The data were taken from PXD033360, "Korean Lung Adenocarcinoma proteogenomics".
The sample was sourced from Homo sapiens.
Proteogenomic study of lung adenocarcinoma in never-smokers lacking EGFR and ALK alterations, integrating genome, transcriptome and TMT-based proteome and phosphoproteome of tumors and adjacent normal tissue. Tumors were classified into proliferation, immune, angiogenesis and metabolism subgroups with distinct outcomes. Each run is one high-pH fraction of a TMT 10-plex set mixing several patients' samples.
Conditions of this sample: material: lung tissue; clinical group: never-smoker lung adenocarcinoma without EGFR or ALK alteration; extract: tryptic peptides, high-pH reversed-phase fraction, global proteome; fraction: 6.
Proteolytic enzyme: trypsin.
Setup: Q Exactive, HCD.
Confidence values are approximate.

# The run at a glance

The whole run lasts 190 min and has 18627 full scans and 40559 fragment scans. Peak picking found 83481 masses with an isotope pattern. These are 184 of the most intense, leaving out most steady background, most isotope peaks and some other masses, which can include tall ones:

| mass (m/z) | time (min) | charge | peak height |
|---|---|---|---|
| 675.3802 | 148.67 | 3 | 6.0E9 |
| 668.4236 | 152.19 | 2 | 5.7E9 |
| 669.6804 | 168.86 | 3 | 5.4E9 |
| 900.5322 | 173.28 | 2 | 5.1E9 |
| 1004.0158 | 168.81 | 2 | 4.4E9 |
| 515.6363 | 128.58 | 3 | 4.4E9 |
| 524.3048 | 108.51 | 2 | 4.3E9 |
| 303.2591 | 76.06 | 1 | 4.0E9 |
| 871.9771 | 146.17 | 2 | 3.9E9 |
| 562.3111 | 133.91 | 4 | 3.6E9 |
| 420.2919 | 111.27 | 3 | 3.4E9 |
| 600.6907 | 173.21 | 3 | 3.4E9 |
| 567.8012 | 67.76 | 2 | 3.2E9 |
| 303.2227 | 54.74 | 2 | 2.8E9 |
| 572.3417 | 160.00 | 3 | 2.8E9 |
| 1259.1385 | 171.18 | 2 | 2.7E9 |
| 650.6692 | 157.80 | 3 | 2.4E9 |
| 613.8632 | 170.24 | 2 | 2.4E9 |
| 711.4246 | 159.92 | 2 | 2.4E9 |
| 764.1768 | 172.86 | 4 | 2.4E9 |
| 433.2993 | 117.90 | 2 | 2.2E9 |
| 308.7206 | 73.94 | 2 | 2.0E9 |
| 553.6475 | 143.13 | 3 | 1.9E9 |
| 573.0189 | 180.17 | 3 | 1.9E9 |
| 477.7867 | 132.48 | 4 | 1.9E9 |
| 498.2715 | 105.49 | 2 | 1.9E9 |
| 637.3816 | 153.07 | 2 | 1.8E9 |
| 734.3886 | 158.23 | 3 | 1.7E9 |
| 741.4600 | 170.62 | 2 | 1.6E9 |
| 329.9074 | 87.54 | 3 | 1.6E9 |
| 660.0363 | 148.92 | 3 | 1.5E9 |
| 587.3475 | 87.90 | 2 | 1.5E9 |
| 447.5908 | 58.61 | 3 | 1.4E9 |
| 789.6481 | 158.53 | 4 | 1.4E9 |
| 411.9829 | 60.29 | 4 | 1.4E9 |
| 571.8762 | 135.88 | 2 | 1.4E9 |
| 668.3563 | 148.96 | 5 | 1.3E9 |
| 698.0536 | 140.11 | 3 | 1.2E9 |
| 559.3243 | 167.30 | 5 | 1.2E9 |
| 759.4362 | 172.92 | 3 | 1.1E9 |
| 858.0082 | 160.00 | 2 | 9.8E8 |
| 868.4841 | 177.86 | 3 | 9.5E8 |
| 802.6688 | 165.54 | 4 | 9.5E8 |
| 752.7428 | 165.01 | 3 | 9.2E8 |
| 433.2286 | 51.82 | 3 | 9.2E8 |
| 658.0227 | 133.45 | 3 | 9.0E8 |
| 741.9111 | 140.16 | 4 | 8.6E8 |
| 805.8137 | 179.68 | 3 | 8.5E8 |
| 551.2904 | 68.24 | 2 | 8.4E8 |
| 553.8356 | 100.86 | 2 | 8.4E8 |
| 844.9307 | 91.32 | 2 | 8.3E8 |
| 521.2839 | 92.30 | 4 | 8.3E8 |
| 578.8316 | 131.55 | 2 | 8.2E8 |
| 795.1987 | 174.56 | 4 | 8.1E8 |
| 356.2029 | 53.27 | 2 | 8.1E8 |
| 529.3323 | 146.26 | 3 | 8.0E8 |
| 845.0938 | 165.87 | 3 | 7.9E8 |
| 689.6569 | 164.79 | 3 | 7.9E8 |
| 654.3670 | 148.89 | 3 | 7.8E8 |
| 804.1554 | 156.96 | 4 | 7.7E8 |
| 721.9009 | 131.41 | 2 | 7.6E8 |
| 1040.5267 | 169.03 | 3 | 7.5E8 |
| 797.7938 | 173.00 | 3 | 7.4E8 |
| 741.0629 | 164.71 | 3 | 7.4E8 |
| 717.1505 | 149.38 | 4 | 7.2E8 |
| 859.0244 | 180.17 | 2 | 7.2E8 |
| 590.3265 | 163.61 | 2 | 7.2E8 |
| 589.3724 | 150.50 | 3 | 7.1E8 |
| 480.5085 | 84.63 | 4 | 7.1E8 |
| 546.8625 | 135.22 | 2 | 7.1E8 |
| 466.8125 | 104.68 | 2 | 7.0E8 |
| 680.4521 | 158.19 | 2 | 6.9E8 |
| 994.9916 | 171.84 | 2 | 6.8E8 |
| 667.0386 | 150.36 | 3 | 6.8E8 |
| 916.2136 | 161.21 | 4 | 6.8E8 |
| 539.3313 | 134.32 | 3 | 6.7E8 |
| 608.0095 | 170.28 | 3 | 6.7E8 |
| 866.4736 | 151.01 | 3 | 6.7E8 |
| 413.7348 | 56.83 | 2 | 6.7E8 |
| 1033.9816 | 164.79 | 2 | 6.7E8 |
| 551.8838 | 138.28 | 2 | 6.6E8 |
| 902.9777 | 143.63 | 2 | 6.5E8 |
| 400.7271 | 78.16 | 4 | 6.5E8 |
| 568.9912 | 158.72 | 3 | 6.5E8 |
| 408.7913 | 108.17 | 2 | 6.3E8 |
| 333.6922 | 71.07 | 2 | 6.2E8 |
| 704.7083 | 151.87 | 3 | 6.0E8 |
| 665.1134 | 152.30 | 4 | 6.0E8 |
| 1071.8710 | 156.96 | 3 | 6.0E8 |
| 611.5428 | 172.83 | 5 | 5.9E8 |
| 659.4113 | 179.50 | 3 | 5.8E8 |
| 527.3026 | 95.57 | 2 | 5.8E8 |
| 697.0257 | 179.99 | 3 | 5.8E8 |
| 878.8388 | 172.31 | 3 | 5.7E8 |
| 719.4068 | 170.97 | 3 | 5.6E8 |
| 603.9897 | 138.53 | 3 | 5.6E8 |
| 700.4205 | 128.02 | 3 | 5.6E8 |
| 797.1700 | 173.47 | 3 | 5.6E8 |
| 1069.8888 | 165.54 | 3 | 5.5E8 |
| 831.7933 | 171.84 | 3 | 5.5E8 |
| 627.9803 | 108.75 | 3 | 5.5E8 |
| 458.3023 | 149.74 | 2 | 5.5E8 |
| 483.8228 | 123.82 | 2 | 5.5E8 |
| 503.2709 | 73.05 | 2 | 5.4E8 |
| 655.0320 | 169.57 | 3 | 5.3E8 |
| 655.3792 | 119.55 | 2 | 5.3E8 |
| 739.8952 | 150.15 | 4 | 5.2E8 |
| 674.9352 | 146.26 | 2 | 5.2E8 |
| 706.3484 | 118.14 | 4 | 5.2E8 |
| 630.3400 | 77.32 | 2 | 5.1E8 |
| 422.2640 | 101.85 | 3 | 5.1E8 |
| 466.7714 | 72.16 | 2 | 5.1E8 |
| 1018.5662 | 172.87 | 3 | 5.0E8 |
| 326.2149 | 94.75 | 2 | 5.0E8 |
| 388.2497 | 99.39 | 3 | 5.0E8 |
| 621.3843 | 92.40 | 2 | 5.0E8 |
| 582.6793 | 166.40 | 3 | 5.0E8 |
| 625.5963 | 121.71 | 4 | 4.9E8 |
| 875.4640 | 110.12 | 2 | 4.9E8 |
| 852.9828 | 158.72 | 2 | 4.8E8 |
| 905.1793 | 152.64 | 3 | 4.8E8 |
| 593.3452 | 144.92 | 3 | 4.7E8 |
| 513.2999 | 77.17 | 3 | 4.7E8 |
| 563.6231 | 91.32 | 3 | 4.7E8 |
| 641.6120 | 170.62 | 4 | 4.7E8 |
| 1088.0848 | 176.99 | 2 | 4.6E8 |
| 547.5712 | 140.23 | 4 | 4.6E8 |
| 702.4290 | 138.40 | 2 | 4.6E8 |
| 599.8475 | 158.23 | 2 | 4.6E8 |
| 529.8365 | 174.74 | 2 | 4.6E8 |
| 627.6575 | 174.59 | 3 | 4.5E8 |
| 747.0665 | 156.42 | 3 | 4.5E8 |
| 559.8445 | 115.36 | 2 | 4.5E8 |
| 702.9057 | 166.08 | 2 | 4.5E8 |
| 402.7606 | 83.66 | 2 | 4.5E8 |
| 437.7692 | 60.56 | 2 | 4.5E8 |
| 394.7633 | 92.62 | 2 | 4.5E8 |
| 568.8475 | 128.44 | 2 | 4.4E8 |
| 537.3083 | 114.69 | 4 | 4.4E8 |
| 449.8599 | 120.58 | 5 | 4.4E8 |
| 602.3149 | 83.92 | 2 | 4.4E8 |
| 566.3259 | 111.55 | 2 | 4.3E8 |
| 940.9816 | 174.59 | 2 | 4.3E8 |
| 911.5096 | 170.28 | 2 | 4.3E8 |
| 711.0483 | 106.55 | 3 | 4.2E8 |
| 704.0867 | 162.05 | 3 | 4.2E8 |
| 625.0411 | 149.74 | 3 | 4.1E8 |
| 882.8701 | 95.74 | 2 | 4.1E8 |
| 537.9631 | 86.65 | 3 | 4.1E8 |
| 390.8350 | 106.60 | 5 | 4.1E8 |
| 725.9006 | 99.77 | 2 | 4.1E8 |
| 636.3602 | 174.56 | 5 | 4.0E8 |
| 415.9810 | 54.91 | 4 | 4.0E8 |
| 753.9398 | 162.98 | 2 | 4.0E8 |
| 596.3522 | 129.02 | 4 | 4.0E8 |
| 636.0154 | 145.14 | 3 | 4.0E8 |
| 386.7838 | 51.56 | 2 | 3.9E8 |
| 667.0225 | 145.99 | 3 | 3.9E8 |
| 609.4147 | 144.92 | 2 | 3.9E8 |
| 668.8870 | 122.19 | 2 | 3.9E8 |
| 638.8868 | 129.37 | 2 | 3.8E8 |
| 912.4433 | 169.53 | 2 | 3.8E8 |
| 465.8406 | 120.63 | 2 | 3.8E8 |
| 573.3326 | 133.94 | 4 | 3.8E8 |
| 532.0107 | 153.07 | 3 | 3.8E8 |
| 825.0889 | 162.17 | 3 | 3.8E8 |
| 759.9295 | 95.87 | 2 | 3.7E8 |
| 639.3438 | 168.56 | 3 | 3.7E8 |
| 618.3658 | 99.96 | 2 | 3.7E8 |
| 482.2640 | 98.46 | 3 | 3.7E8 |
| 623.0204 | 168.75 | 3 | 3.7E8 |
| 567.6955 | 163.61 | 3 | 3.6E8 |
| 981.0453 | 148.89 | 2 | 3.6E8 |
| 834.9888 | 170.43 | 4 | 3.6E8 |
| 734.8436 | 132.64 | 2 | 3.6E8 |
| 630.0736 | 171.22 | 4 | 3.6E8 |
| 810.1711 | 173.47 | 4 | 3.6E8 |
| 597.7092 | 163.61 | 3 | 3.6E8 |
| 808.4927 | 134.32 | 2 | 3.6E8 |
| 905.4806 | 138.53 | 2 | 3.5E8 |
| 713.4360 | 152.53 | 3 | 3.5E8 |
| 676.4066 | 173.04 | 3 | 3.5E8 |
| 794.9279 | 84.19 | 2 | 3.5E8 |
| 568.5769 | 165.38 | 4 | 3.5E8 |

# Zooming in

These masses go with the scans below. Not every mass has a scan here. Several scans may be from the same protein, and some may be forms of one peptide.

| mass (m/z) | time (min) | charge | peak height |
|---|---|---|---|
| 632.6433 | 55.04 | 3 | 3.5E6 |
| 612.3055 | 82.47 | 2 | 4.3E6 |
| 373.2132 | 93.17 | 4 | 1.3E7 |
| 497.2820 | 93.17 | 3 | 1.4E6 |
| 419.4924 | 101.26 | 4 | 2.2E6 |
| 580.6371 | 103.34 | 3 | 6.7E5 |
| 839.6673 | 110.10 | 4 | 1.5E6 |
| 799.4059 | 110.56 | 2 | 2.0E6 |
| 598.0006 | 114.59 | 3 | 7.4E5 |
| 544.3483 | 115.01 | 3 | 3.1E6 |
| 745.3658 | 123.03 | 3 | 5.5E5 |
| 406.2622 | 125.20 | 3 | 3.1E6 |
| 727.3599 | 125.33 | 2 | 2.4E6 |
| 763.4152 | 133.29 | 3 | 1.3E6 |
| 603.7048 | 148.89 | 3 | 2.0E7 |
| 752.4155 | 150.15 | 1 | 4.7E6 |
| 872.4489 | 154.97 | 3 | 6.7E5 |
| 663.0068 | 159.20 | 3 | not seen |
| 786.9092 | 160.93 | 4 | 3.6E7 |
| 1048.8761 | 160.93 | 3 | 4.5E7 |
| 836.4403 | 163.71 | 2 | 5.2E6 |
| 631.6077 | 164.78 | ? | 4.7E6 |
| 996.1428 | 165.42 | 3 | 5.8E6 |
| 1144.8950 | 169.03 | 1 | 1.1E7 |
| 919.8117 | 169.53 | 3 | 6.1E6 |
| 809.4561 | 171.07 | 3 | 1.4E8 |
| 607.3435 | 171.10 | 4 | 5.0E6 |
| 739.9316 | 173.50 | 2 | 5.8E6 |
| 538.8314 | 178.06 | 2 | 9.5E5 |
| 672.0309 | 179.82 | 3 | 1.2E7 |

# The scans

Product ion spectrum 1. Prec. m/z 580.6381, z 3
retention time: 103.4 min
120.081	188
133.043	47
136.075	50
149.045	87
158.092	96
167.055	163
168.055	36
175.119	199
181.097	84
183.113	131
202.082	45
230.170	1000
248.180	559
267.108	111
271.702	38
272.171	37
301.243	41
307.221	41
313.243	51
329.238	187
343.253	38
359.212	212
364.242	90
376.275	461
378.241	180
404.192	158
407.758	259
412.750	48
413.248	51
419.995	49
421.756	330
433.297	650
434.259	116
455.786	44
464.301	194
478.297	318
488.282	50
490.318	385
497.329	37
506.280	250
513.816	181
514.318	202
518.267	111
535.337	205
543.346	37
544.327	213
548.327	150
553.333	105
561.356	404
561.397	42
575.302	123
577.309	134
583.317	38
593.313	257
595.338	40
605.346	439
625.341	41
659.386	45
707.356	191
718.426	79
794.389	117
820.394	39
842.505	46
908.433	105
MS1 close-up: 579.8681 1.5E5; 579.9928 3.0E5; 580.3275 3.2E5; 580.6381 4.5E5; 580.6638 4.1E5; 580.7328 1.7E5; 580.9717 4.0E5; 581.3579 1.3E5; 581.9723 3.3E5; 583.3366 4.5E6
Candidate: (tmt)-EFSNSNNLDNK(tmt), probability 0.99
Identified fragments: 376.275 -> y1+, 490.318 -> y2+, 605.346 -> y3+, 718.426 -> y4+, 359.212 -> b1+, 506.280 -> b2+, 593.313 -> b3+, 707.356 -> b4+, 794.389 -> b5+, 908.433 -> b6+, 575.302 -> b3-H2O+, 120.081 -> Imm-F, 230.170 -> cleaved tag

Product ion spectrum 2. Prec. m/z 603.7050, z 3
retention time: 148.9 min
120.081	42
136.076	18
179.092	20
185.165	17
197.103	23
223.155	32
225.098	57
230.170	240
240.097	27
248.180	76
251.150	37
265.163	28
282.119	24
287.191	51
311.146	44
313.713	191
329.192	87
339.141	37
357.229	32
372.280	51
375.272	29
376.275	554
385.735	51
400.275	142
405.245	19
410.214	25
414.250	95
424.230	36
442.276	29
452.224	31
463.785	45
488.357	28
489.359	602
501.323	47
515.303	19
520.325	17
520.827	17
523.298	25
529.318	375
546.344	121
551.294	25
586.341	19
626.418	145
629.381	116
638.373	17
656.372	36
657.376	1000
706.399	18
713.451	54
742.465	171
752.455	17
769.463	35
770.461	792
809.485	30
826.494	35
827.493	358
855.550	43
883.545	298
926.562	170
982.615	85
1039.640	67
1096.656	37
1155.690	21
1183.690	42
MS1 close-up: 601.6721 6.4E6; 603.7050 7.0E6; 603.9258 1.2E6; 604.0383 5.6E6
Candidate: (tmt)-GLEQLLVGGSHLK(tmt), probability 0.99
Identified fragments: 376.275 -> y1+, 489.359 -> y2+, 626.418 -> y3+, 313.713 -> y3++, 713.451 -> y4+, 357.229 -> y4++, 385.735 -> y5++, 827.493 -> y6+, 414.250 -> y6++, 926.562 -> y7+, 463.785 -> y7++, 520.325 -> y8++, 287.191 -> b1+, 400.275 -> b2+, 529.318 -> b3+, 657.376 -> b4+, 770.461 -> b5+, 883.545 -> b6+, 982.615 -> b7+, 1039.640 -> b8+, 1096.656 -> b9+, 1183.690 -> b10+, 809.485 -> y6-H2O+, 405.245 -> y6-H2O++, 752.455 -> b5-H2O+, 372.280 -> a2+, 501.323 -> a3+, 629.381 -> a4+, 742.465 -> a5+, 855.550 -> a6+, 1155.690 -> a10+, 197.103 -> int SH-CO, 223.155 -> int HL-CO, 225.098 -> int SH, 251.150 -> int HL, 282.119 -> int GSH, 339.141 -> int GGSH, 230.170 -> cleaved tag, 520.827 -> y8++ M+1

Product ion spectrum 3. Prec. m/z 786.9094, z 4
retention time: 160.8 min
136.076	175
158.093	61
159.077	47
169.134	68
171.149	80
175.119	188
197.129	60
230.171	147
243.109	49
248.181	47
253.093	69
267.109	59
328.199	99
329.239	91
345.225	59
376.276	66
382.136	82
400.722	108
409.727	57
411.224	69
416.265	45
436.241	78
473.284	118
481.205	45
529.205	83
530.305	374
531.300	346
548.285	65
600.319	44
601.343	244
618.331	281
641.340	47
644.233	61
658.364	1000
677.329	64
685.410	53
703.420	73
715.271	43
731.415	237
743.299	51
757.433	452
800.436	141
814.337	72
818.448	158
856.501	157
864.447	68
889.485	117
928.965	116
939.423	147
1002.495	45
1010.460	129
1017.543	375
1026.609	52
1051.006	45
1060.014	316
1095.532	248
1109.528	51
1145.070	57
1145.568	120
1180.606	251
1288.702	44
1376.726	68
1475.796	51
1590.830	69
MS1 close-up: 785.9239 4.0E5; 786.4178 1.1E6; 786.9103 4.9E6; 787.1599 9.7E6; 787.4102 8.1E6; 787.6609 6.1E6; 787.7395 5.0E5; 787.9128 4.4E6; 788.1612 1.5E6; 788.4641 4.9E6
Candidate: (tmt)-VSDSISAQYPVVDHEFDAVVVGAGGAGLR, probability 0.99
Identified fragments: 175.119 -> y1+, 345.225 -> y3+, 473.284 -> y5+, 530.305 -> y6+, 601.343 -> y7+, 658.364 -> y8+, 757.433 -> y9+, 856.501 -> y10+, 1026.609 -> y12+, 1288.702 -> y14+, 329.239 -> b1+, 531.300 -> b3+, 618.331 -> b4+, 731.415 -> b5+, 818.448 -> b6+, 889.485 -> b7+, 1017.543 -> b8+, 1180.606 -> b9+, 1376.726 -> b11+, 1475.796 -> b12+, 1590.830 -> b13+, 864.447 -> b14++, 928.965 -> b15++, 1002.495 -> b16++, 1060.014 -> b17++, 1095.532 -> b18++, 1145.070 -> b19++, 158.093 -> y1-NH3+, 328.199 -> y3-NH3+, 641.340 -> y8-NH3+, 600.319 -> b4-H2O+, 800.436 -> b6-H2O+, 1051.006 -> b17-H2O++, 703.420 -> a5+, 159.077 -> int SA, 169.134 -> int PV-CO, 197.129 -> int PV, 243.109 -> int GAGG, 253.093 -> int DH, 267.109 -> int HE, 382.136 -> int DHE, 411.224 -> int PVVD, 481.205 -> int VDHE, 529.205 -> int DHEF, 548.285 -> int PVVDH, 677.329 -> int PVVDHE, 136.076 -> Imm-Y, 230.171 -> cleaved tag, 1145.568 -> b19++ M+1

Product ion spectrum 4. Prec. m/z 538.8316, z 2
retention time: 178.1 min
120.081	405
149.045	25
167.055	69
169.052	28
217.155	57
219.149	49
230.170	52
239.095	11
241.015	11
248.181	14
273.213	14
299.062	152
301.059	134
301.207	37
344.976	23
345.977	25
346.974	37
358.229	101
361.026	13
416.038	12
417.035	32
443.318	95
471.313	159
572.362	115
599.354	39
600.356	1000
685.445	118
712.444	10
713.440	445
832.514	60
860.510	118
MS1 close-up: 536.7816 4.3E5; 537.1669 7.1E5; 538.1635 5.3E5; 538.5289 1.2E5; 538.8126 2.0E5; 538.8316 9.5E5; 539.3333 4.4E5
Candidate: (tmt)-AGIEIFVV, probability 0.99
Identified fragments: 217.155 -> y2+, 301.207 -> b1+, 358.229 -> b2+, 471.313 -> b3+, 600.356 -> b4+, 713.440 -> b5+, 860.510 -> b6+, 273.213 -> a1+, 443.318 -> a3+, 572.362 -> a4+, 685.445 -> a5+, 832.514 -> a6+, 120.081 -> Imm-F, 230.170 -> cleaved tag

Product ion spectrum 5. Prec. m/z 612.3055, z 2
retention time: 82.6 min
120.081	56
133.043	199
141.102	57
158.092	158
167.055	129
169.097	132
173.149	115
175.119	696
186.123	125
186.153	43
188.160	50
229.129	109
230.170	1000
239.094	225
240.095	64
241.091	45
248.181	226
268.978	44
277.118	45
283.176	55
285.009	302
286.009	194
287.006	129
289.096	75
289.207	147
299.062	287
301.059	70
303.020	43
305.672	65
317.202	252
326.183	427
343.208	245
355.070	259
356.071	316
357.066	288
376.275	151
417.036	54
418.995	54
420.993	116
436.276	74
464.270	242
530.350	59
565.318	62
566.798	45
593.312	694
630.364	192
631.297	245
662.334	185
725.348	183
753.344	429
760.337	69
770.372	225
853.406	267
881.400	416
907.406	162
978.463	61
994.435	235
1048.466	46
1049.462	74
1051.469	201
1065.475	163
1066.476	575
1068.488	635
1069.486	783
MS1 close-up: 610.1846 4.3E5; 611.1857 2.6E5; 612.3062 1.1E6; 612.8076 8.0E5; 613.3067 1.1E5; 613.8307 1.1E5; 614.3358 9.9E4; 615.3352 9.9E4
Candidate: (tmt)-SFEC(cam)QPAR, probability 0.99
Identified fragments: 175.119 -> y1+, 343.208 -> y3+, 631.297 -> y5+, 760.337 -> y6+, 907.406 -> y7+, 317.202 -> b1+, 464.270 -> b2+, 593.312 -> b3+, 753.344 -> b4+, 881.400 -> b5+, 158.092 -> y1-NH3+, 229.129 -> y2-NH3+, 326.183 -> y3-NH3+, 289.207 -> a1+, 436.276 -> a2+, 565.318 -> a3+, 725.348 -> a4+, 853.406 -> a5+, 120.081 -> Imm-F, 133.043 -> Imm-C(cam), 230.170 -> cleaved tag

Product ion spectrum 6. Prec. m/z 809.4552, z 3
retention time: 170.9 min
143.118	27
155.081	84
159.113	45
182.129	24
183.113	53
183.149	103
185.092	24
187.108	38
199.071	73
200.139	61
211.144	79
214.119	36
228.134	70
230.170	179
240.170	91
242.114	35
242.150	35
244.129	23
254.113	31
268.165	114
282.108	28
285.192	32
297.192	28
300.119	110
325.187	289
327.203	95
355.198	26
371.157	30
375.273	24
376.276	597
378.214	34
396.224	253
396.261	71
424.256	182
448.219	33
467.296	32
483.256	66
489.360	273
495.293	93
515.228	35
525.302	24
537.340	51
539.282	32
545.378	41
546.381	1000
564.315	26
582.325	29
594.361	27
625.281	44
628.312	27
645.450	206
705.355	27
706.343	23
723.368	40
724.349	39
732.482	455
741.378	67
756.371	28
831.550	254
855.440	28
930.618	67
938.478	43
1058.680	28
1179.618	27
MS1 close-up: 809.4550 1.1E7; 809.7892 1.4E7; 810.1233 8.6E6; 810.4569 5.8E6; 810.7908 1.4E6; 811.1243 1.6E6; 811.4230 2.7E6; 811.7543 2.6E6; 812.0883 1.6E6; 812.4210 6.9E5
Candidate: DTTPLNVLC(cam)SPGIQVVSVGIK(tmt), probability 0.90
Identified fragments: 376.276 -> y1+, 489.360 -> y2+, 546.381 -> y3+, 645.450 -> y4+, 732.482 -> y5+, 831.550 -> y6+, 930.618 -> y7+, 1058.680 -> y8+, 741.378 -> b7+, 199.071 -> b2-H2O+, 300.119 -> b3-H2O+, 625.281 -> b6-NH3+, 723.368 -> b7-H2O+, 724.349 -> b7-NH3+, 155.081 -> int PG, 159.113 -> int VS-CO, 183.149 -> int PL-CO, 185.092 -> int SP, 187.108 -> int VS, 200.139 -> int LN-CO, 211.144 -> int PL, 214.119 -> int NV, 228.134 -> int LN, 242.114 -> int SPG, 242.150 -> int IQ, 244.129 -> int SVG, 268.165 -> int PGI, 325.187 -> int PLN, 327.203 -> int LNV, 355.198 -> int SPGI, 396.224 -> int PGIQ, 424.256 -> int PLNV, 495.293 -> int PGIQV, 537.340 -> int PLNVL, 594.361 -> int PGIQVV, 230.170 -> cleaved tag

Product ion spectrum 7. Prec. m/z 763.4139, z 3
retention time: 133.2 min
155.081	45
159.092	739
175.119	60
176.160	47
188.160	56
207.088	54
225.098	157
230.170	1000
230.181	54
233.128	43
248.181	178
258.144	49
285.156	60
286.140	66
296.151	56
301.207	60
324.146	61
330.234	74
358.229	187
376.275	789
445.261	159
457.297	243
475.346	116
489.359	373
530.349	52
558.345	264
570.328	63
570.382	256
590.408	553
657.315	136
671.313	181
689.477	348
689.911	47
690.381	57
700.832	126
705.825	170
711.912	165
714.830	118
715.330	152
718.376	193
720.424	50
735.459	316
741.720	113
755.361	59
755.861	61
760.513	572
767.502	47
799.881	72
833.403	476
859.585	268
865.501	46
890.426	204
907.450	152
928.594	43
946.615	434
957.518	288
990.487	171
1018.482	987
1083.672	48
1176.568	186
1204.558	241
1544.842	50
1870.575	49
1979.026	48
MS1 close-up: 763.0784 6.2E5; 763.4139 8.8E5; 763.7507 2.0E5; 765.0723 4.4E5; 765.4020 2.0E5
Candidate: (tmt)-QSLC(cam)DGQWHSVAVTIK(tmt) with an M+1 precursor, probability 0.99
Identified fragments: 376.275 -> y1+, 489.359 -> y2+, 590.408 -> y3+, 689.477 -> y4+, 760.513 -> y5+, 859.585 -> y6+, 946.615 -> y7+, 1083.672 -> y8+, 358.229 -> b1+, 445.261 -> b2+, 558.345 -> b3+, 718.376 -> b4+, 833.403 -> b5+, 890.426 -> b6+, 1018.482 -> b7+, 1204.558 -> b8+, 671.313 -> b9++, 714.830 -> b10++, 799.881 -> b12++, 705.825 -> b10-H2O++, 755.361 -> b11-H2O++, 330.234 -> a1+, 530.349 -> a3+, 690.381 -> a4+, 990.487 -> a7+, 1176.568 -> a8+, 207.088 -> int HS-H2O, 225.098 -> int HS, 258.144 -> int SVA, 296.151 -> int WH-CO, 324.146 -> int WH, 159.092 -> Imm-W, 230.170 -> cleaved tag, 715.330 -> b10++ M+1, 755.861 -> b11-H2O++ M+1

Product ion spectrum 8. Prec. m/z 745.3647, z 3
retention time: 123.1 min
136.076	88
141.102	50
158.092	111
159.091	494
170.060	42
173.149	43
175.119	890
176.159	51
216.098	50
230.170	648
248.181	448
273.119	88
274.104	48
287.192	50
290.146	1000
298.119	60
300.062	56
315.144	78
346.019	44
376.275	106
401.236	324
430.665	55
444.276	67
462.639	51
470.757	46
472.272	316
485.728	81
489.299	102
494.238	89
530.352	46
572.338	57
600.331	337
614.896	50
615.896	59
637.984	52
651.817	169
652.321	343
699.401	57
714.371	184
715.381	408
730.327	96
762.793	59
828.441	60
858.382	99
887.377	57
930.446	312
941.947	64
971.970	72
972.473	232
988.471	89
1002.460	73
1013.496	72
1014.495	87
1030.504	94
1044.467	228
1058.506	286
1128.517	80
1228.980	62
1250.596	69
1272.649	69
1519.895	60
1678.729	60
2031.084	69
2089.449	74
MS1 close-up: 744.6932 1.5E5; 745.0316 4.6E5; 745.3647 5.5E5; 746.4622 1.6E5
Candidate: (tmt)-GNAQNTDGAIWQWRDDR with an M+2 precursor, probability 0.99
Identified fragments: 175.119 -> y1+, 290.146 -> y2+, 651.817 -> y10++, 287.192 -> b1+, 401.236 -> b2+, 472.272 -> b3+, 600.331 -> b4+, 714.371 -> b5+, 930.446 -> b7+, 1058.506 -> b9+, 971.970 -> b15++, 158.092 -> y1-NH3+, 273.119 -> y2-NH3+, 730.327 -> y5-NH3+, 858.382 -> y6-NH3+, 1044.467 -> y7-NH3+, 444.276 -> a3+, 572.338 -> a4+, 1030.504 -> a9+, 216.098 -> int NT, 274.104 -> int TDG, 315.144 -> int WQ, 159.091 -> Imm-W, 230.170 -> cleaved tag, 652.321 -> y10++ M+1, 715.381 -> b5+ M+1, 972.473 -> b15++ M+1

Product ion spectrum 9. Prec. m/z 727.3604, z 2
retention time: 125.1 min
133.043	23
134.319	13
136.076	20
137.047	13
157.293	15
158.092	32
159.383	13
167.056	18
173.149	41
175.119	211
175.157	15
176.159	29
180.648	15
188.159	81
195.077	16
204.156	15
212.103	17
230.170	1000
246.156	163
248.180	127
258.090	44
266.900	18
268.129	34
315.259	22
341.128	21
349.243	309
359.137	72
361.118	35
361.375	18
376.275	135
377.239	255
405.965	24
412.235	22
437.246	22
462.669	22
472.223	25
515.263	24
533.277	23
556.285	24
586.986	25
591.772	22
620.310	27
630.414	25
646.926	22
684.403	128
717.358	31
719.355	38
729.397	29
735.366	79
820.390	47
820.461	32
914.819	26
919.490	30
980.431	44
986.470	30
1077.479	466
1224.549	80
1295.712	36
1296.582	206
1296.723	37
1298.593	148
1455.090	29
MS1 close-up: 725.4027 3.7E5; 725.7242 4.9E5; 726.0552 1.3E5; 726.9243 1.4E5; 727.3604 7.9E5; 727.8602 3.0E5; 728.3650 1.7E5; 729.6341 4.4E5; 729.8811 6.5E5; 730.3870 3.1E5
Candidate: (tmt)-FPC(cam)TLAC(cam)EAR, probability 0.99
Identified fragments: 175.119 -> y1+, 246.156 -> y2+, 719.355 -> y6+, 820.390 -> y7+, 980.431 -> y8+, 1077.479 -> y9+, 377.239 -> b1+, 735.366 -> b4+, 919.490 -> b6+, 158.092 -> y1-NH3+, 717.358 -> b4-H2O+, 349.243 -> a1+, 341.128 -> int PC(cam)T-H2O, 359.137 -> int PC(cam)T, 361.118 -> int AC(cam)E, 472.223 -> int PC(cam)TL, 133.043 -> Imm-C(cam), 230.170 -> cleaved tag

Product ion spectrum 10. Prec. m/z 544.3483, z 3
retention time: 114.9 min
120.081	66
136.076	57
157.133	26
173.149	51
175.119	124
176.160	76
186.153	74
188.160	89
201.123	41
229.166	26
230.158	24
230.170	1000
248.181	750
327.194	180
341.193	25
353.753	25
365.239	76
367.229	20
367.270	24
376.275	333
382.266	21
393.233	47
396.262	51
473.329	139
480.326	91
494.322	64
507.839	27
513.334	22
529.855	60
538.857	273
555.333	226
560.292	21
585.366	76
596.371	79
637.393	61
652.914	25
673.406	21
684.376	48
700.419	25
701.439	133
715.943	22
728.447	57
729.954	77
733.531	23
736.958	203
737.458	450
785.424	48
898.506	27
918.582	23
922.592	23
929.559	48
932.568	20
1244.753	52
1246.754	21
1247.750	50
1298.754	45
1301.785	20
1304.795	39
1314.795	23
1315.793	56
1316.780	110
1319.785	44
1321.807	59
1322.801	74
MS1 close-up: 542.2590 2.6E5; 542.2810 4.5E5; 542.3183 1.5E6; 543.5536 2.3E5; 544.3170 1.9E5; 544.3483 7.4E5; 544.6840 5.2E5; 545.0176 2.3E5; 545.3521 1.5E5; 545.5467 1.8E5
Candidate: (tmt)-PLDETLK(tmt)K(tmt), probability 0.99
Identified fragments: 376.275 -> y1+, 733.531 -> y2+, 367.270 -> y2++, 538.857 -> y5++, 596.371 -> y6++, 652.914 -> y7++, 555.333 -> b3+, 684.376 -> b4+, 785.424 -> b5+, 898.506 -> b6+, 529.855 -> y5-H2O++, 230.170 -> cleaved tag

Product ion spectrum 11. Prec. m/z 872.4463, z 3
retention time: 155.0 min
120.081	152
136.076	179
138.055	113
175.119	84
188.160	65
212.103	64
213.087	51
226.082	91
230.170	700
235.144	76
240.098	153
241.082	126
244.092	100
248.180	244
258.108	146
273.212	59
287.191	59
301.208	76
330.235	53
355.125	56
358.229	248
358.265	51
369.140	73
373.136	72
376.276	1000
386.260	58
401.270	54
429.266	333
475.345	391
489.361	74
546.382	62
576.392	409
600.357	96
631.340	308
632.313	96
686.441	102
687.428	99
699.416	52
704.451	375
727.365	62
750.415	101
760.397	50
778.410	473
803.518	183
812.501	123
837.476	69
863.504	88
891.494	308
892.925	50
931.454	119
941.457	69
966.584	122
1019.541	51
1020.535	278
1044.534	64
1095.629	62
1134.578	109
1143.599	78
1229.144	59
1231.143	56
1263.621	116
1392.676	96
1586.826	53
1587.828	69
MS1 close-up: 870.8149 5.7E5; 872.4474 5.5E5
Candidate: (tmt)-QAW(ox)FIENEEQEYVQTVK(tmt), probability 0.90
Identified fragments: 376.276 -> y1+, 475.345 -> y2+, 576.392 -> y3+, 704.451 -> y4+, 803.518 -> y5+, 966.584 -> y6+, 1095.629 -> y7+, 358.229 -> b1+, 429.266 -> b2+, 631.340 -> b3+, 778.410 -> b4+, 891.494 -> b5+, 1020.535 -> b6+, 1134.578 -> b7+, 1263.621 -> b8+, 1392.676 -> b9+, 358.265 -> y1-H2O+, 686.441 -> y4-H2O+, 687.428 -> y4-NH3+, 760.397 -> b4-H2O+, 330.235 -> a1+, 401.270 -> a2+, 750.415 -> a4+, 863.504 -> a5+, 226.082 -> int EN-H2O, 240.098 -> int EQ-H2O, 244.092 -> int EN, 258.108 -> int EQ, 355.125 -> int ENE-H2O, 373.136 -> int ENE, 120.081 -> Imm-F, 136.076 -> Imm-Y, 230.170 -> cleaved tag

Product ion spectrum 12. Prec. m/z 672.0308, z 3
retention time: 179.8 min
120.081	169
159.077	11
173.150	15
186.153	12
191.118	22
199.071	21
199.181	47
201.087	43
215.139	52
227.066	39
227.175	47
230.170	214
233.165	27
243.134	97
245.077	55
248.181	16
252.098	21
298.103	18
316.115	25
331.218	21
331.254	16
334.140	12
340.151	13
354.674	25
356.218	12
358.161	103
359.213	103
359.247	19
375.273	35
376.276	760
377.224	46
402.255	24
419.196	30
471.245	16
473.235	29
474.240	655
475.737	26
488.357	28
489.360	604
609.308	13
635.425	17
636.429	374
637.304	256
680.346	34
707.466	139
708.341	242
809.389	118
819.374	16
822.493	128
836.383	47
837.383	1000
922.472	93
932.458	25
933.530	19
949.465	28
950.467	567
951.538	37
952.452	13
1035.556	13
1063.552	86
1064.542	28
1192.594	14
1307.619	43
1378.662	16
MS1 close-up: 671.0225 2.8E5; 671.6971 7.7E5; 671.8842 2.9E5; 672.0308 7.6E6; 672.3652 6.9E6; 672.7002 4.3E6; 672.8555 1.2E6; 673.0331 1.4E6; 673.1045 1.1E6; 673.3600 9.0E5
Candidate: (tmt)-EN(deam)YAELLEDAFLK(tmt), probability 0.99
Identified fragments: 376.276 -> y1+, 489.360 -> y2+, 636.429 -> y3+, 707.466 -> y4+, 822.493 -> y5+, 951.538 -> y6+, 359.213 -> b1+, 474.240 -> b2+, 637.304 -> b3+, 708.341 -> b4+, 837.383 -> b5+, 950.467 -> b6+, 1063.552 -> b7+, 1192.594 -> b8+, 1307.619 -> b9+, 1378.662 -> b10+, 359.247 -> y1-NH3+, 933.530 -> y6-H2O+, 819.374 -> b5-H2O+, 932.458 -> b6-H2O+, 331.218 -> a1+, 609.308 -> a3+, 680.346 -> a4+, 809.389 -> a5+, 922.472 -> a6+, 1035.556 -> a7+, 199.181 -> int LL-CO, 201.087 -> int AE, 215.139 -> int EL-CO, 227.066 -> int ED-H2O, 227.175 -> int LL, 243.134 -> int EL, 245.077 -> int ED, 298.103 -> int EDA-H2O, 316.115 -> int EDA, 334.140 -> int DAF, 340.151 -> int LED-H2O, 356.218 -> int ELL, 358.161 -> int LED, 471.245 -> int LLED, 120.081 -> Imm-F, 230.170 -> cleaved tag

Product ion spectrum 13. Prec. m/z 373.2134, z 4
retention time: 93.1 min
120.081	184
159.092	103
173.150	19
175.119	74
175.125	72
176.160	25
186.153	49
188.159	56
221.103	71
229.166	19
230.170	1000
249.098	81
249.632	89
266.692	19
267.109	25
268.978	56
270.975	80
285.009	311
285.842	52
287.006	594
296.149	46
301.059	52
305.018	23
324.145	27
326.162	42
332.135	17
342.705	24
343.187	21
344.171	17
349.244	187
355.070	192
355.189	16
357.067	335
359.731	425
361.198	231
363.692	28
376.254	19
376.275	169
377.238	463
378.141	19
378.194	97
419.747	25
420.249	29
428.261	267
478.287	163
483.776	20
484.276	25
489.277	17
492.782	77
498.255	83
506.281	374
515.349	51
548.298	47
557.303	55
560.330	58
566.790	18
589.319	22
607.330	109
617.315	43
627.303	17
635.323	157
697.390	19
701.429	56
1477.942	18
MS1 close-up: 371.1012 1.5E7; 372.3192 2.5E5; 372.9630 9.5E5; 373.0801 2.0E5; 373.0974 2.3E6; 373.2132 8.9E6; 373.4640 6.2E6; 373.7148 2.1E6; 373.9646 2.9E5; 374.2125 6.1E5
Candidate: (tmt)-FEEHWRK(tmt), probability 0.99
Identified fragments: 376.275 -> y1+, 266.692 -> y2++, 359.731 -> y3++, 428.261 -> y4++, 285.842 -> y4+++, 492.782 -> y5++, 557.303 -> y6++, 377.238 -> b1+, 506.281 -> b2+, 635.323 -> b3+, 515.349 -> y2-NH3+, 701.429 -> y3-NH3+, 419.747 -> y4-NH3++, 483.776 -> y5-H2O++, 548.298 -> y6-H2O++, 617.315 -> b3-H2O+, 349.244 -> a1+, 478.287 -> a2+, 607.330 -> a3+, 249.098 -> int EH-H2O, 267.109 -> int EH, 296.149 -> int HW-CO, 324.145 -> int HW, 343.187 -> int WR, 120.081 -> Imm-F, 159.092 -> Imm-W, 230.170 -> cleaved tag

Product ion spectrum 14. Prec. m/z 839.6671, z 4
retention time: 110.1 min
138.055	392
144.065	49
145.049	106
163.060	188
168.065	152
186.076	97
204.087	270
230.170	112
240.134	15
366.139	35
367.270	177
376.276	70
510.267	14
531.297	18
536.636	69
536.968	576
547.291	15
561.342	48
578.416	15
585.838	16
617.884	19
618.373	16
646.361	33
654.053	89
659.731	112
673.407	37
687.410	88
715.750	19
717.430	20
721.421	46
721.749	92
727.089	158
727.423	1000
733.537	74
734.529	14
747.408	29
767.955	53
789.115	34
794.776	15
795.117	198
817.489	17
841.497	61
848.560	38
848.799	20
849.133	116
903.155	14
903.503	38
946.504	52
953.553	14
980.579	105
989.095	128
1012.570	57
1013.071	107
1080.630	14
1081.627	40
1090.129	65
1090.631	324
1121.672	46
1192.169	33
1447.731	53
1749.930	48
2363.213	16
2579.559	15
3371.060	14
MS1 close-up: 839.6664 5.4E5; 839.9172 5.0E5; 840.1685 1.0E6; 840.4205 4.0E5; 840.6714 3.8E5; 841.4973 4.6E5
Candidate: (tmt)-N(HexNAc2Hex6)VTAQIC(cam)IDK(tmt)K(tmt), probability 0.90
Identified fragments: 376.276 -> y1+, 733.537 -> y2+, 367.270 -> y2++, 848.560 -> y3+, 1121.672 -> y5+, 561.342 -> y5++, 617.884 -> y6++, 717.430 -> y8++, 767.955 -> y9++, 817.489 -> y10++, 138.055 -> HexNAc fragment, 144.065 -> HexNAc fragment, 168.065 -> HexNAc-2H2O, 186.076 -> HexNAc-H2O, 204.087 -> HexNAc, 366.139 -> HexHexNAc, 659.731 -> Y0+++, 727.423 -> Y1+++, 795.117 -> Y2+++, 849.133 -> Y3+++, 903.155 -> Y4+++, 989.095 -> Y0++, 1090.631 -> Y1++, 1192.169 -> Y2++, 230.170 -> cleaved tag

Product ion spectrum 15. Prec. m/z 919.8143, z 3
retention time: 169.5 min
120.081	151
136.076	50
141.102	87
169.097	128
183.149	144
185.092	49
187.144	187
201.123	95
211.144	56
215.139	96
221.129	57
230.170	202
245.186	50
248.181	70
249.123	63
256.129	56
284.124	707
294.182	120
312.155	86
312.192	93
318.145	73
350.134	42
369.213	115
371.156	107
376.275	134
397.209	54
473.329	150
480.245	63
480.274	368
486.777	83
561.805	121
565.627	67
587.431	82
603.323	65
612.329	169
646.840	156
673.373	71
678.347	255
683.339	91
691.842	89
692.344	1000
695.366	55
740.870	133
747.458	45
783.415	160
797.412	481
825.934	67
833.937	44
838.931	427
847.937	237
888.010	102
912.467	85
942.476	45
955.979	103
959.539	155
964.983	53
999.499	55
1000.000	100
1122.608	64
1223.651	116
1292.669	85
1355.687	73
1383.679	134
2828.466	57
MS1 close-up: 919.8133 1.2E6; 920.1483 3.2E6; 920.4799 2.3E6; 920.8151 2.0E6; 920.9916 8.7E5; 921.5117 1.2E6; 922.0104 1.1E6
Candidate: (tmt)-K(tmt)C(cam)PDYTC(cam)PITFSSPADITIL, probability 0.99
Identified fragments: 245.186 -> y2+, 587.431 -> b1+, 747.458 -> b2+, 959.539 -> b4+, 480.274 -> b4++, 1122.608 -> b5+, 561.805 -> b5++, 1223.651 -> b6+, 612.329 -> b6++, 1383.679 -> b7+, 692.344 -> b7++, 740.870 -> b8++, 797.412 -> b9++, 847.937 -> b10++, 964.983 -> b12++, 603.323 -> b6-H2O++, 683.339 -> b7-H2O++, 838.931 -> b10-H2O++, 912.467 -> b11-H2O++, 955.979 -> b12-H2O++, 999.499 -> b13-H2O++, 1355.687 -> a7+, 141.102 -> int PA-CO, 169.097 -> int PA, 183.149 -> int PI-CO, 185.092 -> int SP, 187.144 -> int IT-CO, 211.144 -> int PI, 215.139 -> int IT, 221.129 -> int TF-CO, 249.123 -> int TF, 256.129 -> int SPA, 284.124 -> int PAD, 294.182 -> int PIT-H2O, 312.192 -> int PIT, 371.156 -> int SPAD, 397.209 -> int PADI, 120.081 -> Imm-F, 136.076 -> Imm-Y, 230.170 -> cleaved tag, 1000.000 -> b13-H2O++ M+1

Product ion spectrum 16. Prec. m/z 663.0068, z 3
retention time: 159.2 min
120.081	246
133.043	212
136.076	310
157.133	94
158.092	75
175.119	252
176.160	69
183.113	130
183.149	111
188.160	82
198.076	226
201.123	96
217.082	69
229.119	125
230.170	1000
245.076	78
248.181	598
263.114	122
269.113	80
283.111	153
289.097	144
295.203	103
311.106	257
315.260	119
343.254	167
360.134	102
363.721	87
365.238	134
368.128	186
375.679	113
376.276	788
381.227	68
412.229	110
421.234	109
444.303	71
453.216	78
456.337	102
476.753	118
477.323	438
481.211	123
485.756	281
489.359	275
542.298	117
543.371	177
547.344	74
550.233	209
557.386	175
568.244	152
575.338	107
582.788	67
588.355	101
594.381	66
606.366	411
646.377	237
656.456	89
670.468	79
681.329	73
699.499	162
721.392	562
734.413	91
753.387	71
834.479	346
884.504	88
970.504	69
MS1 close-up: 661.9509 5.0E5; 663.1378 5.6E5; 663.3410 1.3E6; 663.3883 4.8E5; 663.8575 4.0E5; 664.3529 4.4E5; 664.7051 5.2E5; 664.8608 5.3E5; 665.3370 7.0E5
Candidate: M(ox)YGISLC(cam)QAILDETK(tmt), probability 0.99
Identified fragments: 376.276 -> y1+, 477.323 -> y2+, 606.366 -> y3+, 721.392 -> y4+, 834.479 -> y5+, 311.106 -> b2+, 368.128 -> b3+, 481.211 -> b4+, 568.244 -> b5+, 681.329 -> b6+, 588.355 -> y3-H2O+, 550.233 -> b5-H2O+, 283.111 -> a2+, 453.216 -> a4+, 360.134 -> int C(cam)QA, 133.043 -> Imm-C(cam), 136.076 -> Imm-Y, 230.170 -> cleaved tag

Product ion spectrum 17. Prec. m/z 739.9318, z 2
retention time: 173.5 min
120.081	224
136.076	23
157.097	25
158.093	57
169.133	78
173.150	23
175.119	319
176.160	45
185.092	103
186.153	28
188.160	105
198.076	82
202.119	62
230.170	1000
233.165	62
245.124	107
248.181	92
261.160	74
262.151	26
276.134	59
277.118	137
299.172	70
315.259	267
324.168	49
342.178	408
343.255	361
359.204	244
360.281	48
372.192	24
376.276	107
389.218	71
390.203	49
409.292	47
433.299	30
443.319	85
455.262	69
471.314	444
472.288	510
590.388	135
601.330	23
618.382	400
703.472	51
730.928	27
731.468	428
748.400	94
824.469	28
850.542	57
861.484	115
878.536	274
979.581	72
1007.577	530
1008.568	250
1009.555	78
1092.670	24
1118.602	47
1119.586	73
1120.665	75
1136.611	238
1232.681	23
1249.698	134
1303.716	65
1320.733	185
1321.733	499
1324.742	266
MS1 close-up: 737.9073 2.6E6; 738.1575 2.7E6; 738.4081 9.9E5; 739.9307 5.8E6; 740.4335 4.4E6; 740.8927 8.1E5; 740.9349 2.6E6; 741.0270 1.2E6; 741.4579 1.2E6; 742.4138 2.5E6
Candidate: (tmt)-LQFLFELPSR, probability 0.99
Identified fragments: 175.119 -> y1+, 262.151 -> y2+, 359.204 -> y3+, 472.288 -> y4+, 601.330 -> y5+, 748.400 -> y6+, 861.484 -> y7+, 1136.611 -> y9+, 343.255 -> b1+, 471.314 -> b2+, 618.382 -> b3+, 731.468 -> b4+, 878.536 -> b5+, 1007.577 -> b6+, 1120.665 -> b7+, 158.093 -> y1-NH3+, 245.124 -> y2-NH3+, 342.178 -> y3-NH3+, 455.262 -> y4-NH3+, 1118.602 -> y9-H2O+, 1119.586 -> y9-NH3+, 315.259 -> a1+, 443.319 -> a2+, 590.388 -> a3+, 703.472 -> a4+, 850.542 -> a5+, 979.581 -> a6+, 1092.670 -> a7+, 730.928 -> precursor-H2O++, 157.097 -> int PS-CO, 185.092 -> int PS, 233.165 -> int FL-CO, 261.160 -> int FL, 276.134 -> int QF, 277.118 -> int FE, 372.192 -> int LFE-H2O, 389.218 -> int QFL, 390.203 -> int LFE, 120.081 -> Imm-F, 230.170 -> cleaved tag

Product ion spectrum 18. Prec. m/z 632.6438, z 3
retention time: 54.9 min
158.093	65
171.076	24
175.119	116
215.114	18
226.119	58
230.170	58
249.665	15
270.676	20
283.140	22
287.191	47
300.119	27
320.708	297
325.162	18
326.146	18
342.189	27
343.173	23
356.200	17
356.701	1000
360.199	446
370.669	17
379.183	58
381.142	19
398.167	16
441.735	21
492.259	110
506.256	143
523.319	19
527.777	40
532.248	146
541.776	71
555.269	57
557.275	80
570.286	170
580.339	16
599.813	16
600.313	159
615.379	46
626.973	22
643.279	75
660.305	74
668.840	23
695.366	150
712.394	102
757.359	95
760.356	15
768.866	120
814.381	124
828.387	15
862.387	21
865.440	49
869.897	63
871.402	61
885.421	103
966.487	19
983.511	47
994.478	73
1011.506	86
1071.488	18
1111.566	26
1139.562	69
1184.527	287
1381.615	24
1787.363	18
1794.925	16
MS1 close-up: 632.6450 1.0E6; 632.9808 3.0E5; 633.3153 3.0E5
Candidate: (tmt)-GPRGDP(ox)GEAGPQGDQGR, probability 0.90
Identified fragments: 175.119 -> y1+, 360.199 -> y3+, 532.248 -> y5+, 660.305 -> y6+, 757.359 -> y7+, 379.183 -> y7++, 814.381 -> y8+, 885.421 -> y9+, 1071.488 -> y11+, 1184.527 -> y12+, 287.191 -> b1+, 270.676 -> b3++, 712.394 -> b5+, 356.701 -> b5++, 441.735 -> b7++, 1011.506 -> b8+, 506.256 -> b8++, 541.776 -> b9++, 1139.562 -> b10+, 570.286 -> b10++, 768.866 -> b14++, 158.093 -> y1-NH3+, 215.114 -> y2-NH3+, 342.189 -> y3-H2O+, 343.173 -> y3-NH3+, 643.279 -> y6-NH3+, 370.669 -> y7-NH3++, 523.319 -> b3-NH3+, 580.339 -> b4-NH3+, 695.366 -> b5-NH3+, 865.440 -> b7-NH3+, 994.478 -> b8-NH3+, 760.356 -> b14-NH3++, 983.511 -> a8+, 1111.566 -> a10+, 626.973 -> precursor-NH3+++, 171.076 -> int P(ox)G, 226.119 -> int PQ, 283.140 -> int GPQ, 300.119 -> int P(ox)GE, 398.167 -> int PQGD, 230.170 -> cleaved tag

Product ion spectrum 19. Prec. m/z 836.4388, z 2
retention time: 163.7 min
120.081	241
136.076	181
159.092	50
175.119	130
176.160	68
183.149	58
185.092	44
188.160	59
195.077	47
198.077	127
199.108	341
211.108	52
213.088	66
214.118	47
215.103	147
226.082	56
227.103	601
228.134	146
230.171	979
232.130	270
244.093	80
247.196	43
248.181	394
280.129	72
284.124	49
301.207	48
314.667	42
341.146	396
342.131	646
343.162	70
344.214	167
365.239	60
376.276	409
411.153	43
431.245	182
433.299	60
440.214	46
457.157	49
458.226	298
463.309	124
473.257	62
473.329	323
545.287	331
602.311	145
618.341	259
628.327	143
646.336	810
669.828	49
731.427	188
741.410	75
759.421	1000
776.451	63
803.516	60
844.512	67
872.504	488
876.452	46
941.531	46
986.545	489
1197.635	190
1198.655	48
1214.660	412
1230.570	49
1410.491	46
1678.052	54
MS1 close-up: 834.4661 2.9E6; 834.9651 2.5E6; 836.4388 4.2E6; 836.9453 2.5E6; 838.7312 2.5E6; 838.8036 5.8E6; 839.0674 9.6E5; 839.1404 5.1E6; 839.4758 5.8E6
Candidate: (tmt)-NSNTLLNLDPENV, probability 0.99
Identified fragments: 232.130 -> y2+, 458.226 -> y4+, 344.214 -> b1+, 431.245 -> b2+, 545.287 -> b3+, 646.336 -> b4+, 759.421 -> b5+, 872.504 -> b6+, 986.545 -> b7+, 1214.660 -> b9+, 214.118 -> y2-H2O+, 215.103 -> y2-NH3+, 343.162 -> y3-H2O+, 440.214 -> y4-H2O+, 628.327 -> b4-H2O+, 741.410 -> b5-H2O+, 1197.635 -> b9-NH3+, 618.341 -> a4+, 731.427 -> a5+, 844.512 -> a6+, 185.092 -> int DP-CO, 199.108 -> int PE-CO, 213.088 -> int DP, 226.082 -> int EN-H2O, 227.103 -> int PE, 228.134 -> int LN, 244.093 -> int EN, 341.146 -> int PEN, 342.131 -> int DPE, 230.171 -> cleaved tag

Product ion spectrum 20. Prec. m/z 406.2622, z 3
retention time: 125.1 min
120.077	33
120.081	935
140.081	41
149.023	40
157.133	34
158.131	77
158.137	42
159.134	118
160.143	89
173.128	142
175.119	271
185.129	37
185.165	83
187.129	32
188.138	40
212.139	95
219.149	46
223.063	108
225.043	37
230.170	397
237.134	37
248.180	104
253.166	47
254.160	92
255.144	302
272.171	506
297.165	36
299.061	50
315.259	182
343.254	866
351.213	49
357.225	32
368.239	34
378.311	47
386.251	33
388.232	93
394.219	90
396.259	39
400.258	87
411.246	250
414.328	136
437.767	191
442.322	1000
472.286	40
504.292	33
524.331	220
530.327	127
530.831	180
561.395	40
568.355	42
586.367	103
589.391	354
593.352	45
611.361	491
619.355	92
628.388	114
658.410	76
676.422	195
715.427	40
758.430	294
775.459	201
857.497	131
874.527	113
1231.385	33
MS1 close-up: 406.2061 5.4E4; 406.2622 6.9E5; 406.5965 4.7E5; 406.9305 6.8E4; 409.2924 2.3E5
Candidate: (tmt)-LVFSIRPR, probability 0.99
Identified fragments: 175.119 -> y1+, 272.171 -> y2+, 628.388 -> y5+, 775.459 -> y6+, 388.232 -> y6++, 874.527 -> y7+, 437.767 -> y7++, 343.254 -> b1+, 442.322 -> b2+, 589.391 -> b3+, 676.422 -> b4+, 254.160 -> y2-H2O+, 255.144 -> y2-NH3+, 411.246 -> y3-NH3+, 524.331 -> y4-NH3+, 611.361 -> y5-NH3+, 758.430 -> y6-NH3+, 857.497 -> y7-NH3+, 658.410 -> b4-H2O+, 315.259 -> a1+, 414.328 -> a2+, 561.395 -> a3+, 400.258 -> precursor-H2O+++, 357.225 -> int SIR, 504.292 -> int FSIR, 120.081 -> Imm-F, 230.170 -> cleaved tag

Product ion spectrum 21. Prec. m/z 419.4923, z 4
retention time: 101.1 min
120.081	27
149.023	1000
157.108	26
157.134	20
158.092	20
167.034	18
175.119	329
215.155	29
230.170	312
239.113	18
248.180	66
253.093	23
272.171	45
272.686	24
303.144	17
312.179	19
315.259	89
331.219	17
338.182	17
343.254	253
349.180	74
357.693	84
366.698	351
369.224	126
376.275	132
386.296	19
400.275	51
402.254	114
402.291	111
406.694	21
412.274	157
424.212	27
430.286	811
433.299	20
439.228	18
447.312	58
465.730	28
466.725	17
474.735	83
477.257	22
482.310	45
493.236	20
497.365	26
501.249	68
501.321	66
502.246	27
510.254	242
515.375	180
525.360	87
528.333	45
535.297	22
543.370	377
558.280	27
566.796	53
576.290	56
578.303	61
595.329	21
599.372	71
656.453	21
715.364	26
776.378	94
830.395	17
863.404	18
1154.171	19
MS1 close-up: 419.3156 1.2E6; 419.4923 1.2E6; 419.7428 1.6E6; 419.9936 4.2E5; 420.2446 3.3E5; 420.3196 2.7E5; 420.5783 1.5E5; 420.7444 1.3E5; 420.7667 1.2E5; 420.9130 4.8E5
Candidate: (tmt)-LSIIATDHTYRR, probability 0.99
Identified fragments: 175.119 -> y1+, 331.219 -> y2+, 595.329 -> y4+, 366.698 -> y5++, 424.212 -> y6++, 474.735 -> y7++, 510.254 -> y8++, 566.796 -> y9++, 343.254 -> b1+, 430.286 -> b2+, 543.370 -> b3+, 656.453 -> b4+, 157.108 -> y1-H2O+, 158.092 -> y1-NH3+, 477.257 -> y3-NH3+, 578.303 -> y4-NH3+, 715.364 -> y5-NH3+, 357.693 -> y5-H2O++, 830.395 -> y6-NH3+, 465.730 -> y7-H2O++, 501.249 -> y8-H2O++, 558.280 -> y9-NH3++, 412.274 -> b2-H2O+, 525.360 -> b3-H2O+, 315.259 -> a1+, 402.291 -> a2+, 515.375 -> a3+, 239.113 -> int HT, 253.093 -> int DH, 230.170 -> cleaved tag

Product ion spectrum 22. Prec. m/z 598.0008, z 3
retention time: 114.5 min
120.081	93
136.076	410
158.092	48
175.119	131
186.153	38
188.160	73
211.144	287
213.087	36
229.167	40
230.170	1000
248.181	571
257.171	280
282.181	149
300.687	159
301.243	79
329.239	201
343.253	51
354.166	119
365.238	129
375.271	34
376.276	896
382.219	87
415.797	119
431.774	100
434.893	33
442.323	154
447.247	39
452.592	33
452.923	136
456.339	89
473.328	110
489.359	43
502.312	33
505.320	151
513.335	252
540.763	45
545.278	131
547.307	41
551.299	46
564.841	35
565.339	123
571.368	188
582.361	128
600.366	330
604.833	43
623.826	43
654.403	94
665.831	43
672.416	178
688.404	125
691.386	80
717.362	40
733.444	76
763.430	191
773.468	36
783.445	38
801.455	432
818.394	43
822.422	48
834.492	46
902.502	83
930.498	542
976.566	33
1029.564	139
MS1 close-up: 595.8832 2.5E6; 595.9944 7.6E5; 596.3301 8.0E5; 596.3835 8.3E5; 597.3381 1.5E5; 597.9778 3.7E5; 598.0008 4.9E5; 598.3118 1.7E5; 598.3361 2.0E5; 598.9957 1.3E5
Candidate: (tmt)-VLETEEVYSHK(tmt), probability 0.99
Identified fragments: 376.276 -> y1+, 513.335 -> y2+, 257.171 -> y2++, 600.366 -> y3+, 300.687 -> y3++, 763.430 -> y4+, 382.219 -> y4++, 329.239 -> b1+, 442.323 -> b2+, 571.368 -> b3+, 672.416 -> b4+, 801.455 -> b5+, 930.498 -> b6+, 1029.564 -> b7+, 582.361 -> y3-H2O+, 654.403 -> b4-H2O+, 783.445 -> b5-H2O+, 301.243 -> a1+, 902.502 -> a6+, 136.076 -> Imm-Y, 230.170 -> cleaved tag

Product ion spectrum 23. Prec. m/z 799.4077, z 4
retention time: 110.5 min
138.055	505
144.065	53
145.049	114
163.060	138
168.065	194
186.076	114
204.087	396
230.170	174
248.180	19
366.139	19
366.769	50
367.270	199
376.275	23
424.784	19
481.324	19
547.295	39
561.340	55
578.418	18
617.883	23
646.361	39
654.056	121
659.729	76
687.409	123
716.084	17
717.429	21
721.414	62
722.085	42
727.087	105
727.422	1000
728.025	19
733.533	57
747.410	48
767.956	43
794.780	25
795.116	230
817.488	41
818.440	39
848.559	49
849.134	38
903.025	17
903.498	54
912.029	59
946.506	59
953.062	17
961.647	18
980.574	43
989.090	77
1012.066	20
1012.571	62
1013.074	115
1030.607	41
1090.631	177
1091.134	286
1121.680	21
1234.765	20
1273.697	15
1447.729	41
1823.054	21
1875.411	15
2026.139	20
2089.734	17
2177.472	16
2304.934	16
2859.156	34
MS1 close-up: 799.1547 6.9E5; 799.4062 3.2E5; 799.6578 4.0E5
Candidate: (tmt)-N(HexNAc2Hex5)VTAQIC(cam)IDK(tmt)K(tmt) with an M+1 precursor, probability 0.90
Identified fragments: 376.275 -> y1+, 733.533 -> y2+, 367.270 -> y2++, 848.559 -> y3+, 424.784 -> y3++, 961.647 -> y4+, 481.324 -> y4++, 1121.680 -> y5+, 561.340 -> y5++, 1234.765 -> y6+, 617.883 -> y6++, 717.429 -> y8++, 767.956 -> y9++, 817.488 -> y10++, 138.055 -> HexNAc fragment, 144.065 -> HexNAc fragment, 168.065 -> HexNAc-2H2O, 186.076 -> HexNAc-H2O, 204.087 -> HexNAc, 366.139 -> HexHexNAc, 659.729 -> Y0+++, 727.422 -> Y1+++, 795.116 -> Y2+++, 849.134 -> Y3+++, 989.090 -> Y0++, 1090.631 -> Y1++, 230.170 -> cleaved tag, 1091.134 -> Y1++ M+1

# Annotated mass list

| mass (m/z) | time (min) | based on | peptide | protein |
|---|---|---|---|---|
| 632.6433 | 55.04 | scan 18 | (tmt)-GPRGDP(ox)GEAGPQGDQGR | COL6A1 |
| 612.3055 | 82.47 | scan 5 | (tmt)-SFEC(cam)QPAR | COL6A1 |
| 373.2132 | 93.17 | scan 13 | (tmt)-FEEHWRK(tmt) | SDHA |
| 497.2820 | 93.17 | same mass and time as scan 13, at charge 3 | (tmt)-FEEHWRK(tmt) | SDHA |
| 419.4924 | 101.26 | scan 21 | (tmt)-LSIIATDHTYRR | COL6A1 |
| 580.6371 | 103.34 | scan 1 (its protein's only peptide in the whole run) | (tmt)-EFSNSNNLDNK(tmt) | ZEB2 (rests on one peptide) |
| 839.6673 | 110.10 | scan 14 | (tmt)-N(HexNAc2Hex6)VTAQIC(cam)IDK(tmt)K(tmt) | COL6A1 |
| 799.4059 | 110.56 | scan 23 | (tmt)-N(HexNAc2Hex5)VTAQIC(cam)IDK(tmt)K(tmt) with an M+1 precursor | COL6A1 |
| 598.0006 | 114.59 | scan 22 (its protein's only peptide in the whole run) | (tmt)-VLETEEVYSHK(tmt) | GRK5 (rests on one peptide) |
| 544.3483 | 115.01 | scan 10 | (tmt)-PLDETLK(tmt)K(tmt) | ANXA1 |
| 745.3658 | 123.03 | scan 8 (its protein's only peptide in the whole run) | (tmt)-GNAQNTDGAIWQWRDDR with an M+2 precursor | TRIP12 (rests on one peptide) |
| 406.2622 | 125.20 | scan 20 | (tmt)-LVFSIRPR | LAMA3 |
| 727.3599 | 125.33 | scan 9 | (tmt)-FPC(cam)TLAC(cam)EAR | LAMA3 |
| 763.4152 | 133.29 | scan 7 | (tmt)-QSLC(cam)DGQWHSVAVTIK(tmt) with an M+1 precursor | LAMA3 |
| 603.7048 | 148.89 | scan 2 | (tmt)-GLEQLLVGGSHLK(tmt) | COL6A1 |
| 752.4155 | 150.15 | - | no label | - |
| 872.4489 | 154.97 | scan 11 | (tmt)-QAW(ox)FIENEEQEYVQTVK(tmt) | ANXA1 |
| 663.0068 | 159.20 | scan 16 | M(ox)YGISLC(cam)QAILDETK(tmt) | ANXA1 |
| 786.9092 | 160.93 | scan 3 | (tmt)-VSDSISAQYPVVDHEFDAVVVGAGGAGLR | SDHA |
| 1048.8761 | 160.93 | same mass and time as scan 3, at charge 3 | (tmt)-VSDSISAQYPVVDHEFDAVVVGAGGAGLR | SDHA |
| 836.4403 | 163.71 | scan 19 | (tmt)-NSNTLLNLDPENV | LAMA3 |
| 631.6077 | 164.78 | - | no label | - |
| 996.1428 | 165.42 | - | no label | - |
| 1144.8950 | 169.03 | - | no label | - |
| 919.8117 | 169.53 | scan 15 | (tmt)-K(tmt)C(cam)PDYTC(cam)PITFSSPADITIL | COL6A1 |
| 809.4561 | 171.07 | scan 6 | DTTPLNVLC(cam)SPGIQVVSVGIK(tmt) | COL6A1 |
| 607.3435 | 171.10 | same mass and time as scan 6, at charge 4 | DTTPLNVLC(cam)SPGIQVVSVGIK(tmt) | COL6A1 |
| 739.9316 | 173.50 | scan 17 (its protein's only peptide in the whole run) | (tmt)-LQFLFELPSR | VPS51 (rests on one peptide) |
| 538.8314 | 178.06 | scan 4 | (tmt)-AGIEIFVV | COL6A1 |
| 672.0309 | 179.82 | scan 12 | (tmt)-EN(deam)YAELLEDAFLK(tmt) | COL6A1 |

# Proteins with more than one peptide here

- Scans 2, 4, 5, 6, 12, 14, 15, 18, 21 and 23: 9 peptides of Collagen alpha-1(VI) chain (COL6A1, P12109). These scans cover residues 136-148, 200-211, 249-256, 440-456, 737-757, 791-833 and 965-972 of its 1028 residues.
- Scans 3 and 13: 2 peptides of Succinate dehydrogenase [ubiquinone] flavoprotein subunit, mitochondrial (SDHA, P31040). These scans cover residues 47-75 and 618-624 of its 664 residues.
- Scans 7, 9, 19 and 20: 4 peptides of Laminin subunit alpha-3 (LAMA3, Q16787). These scans cover residues 902-911, 2524-2536, 3182-3189 and 3234-3249 of its 3333 residues.
- Scans 10, 11 and 16: 3 peptides of Annexin A1 (ANXA1, P04083). These scans cover residues 10-26, 91-98 and 318-332 of its 346 residues.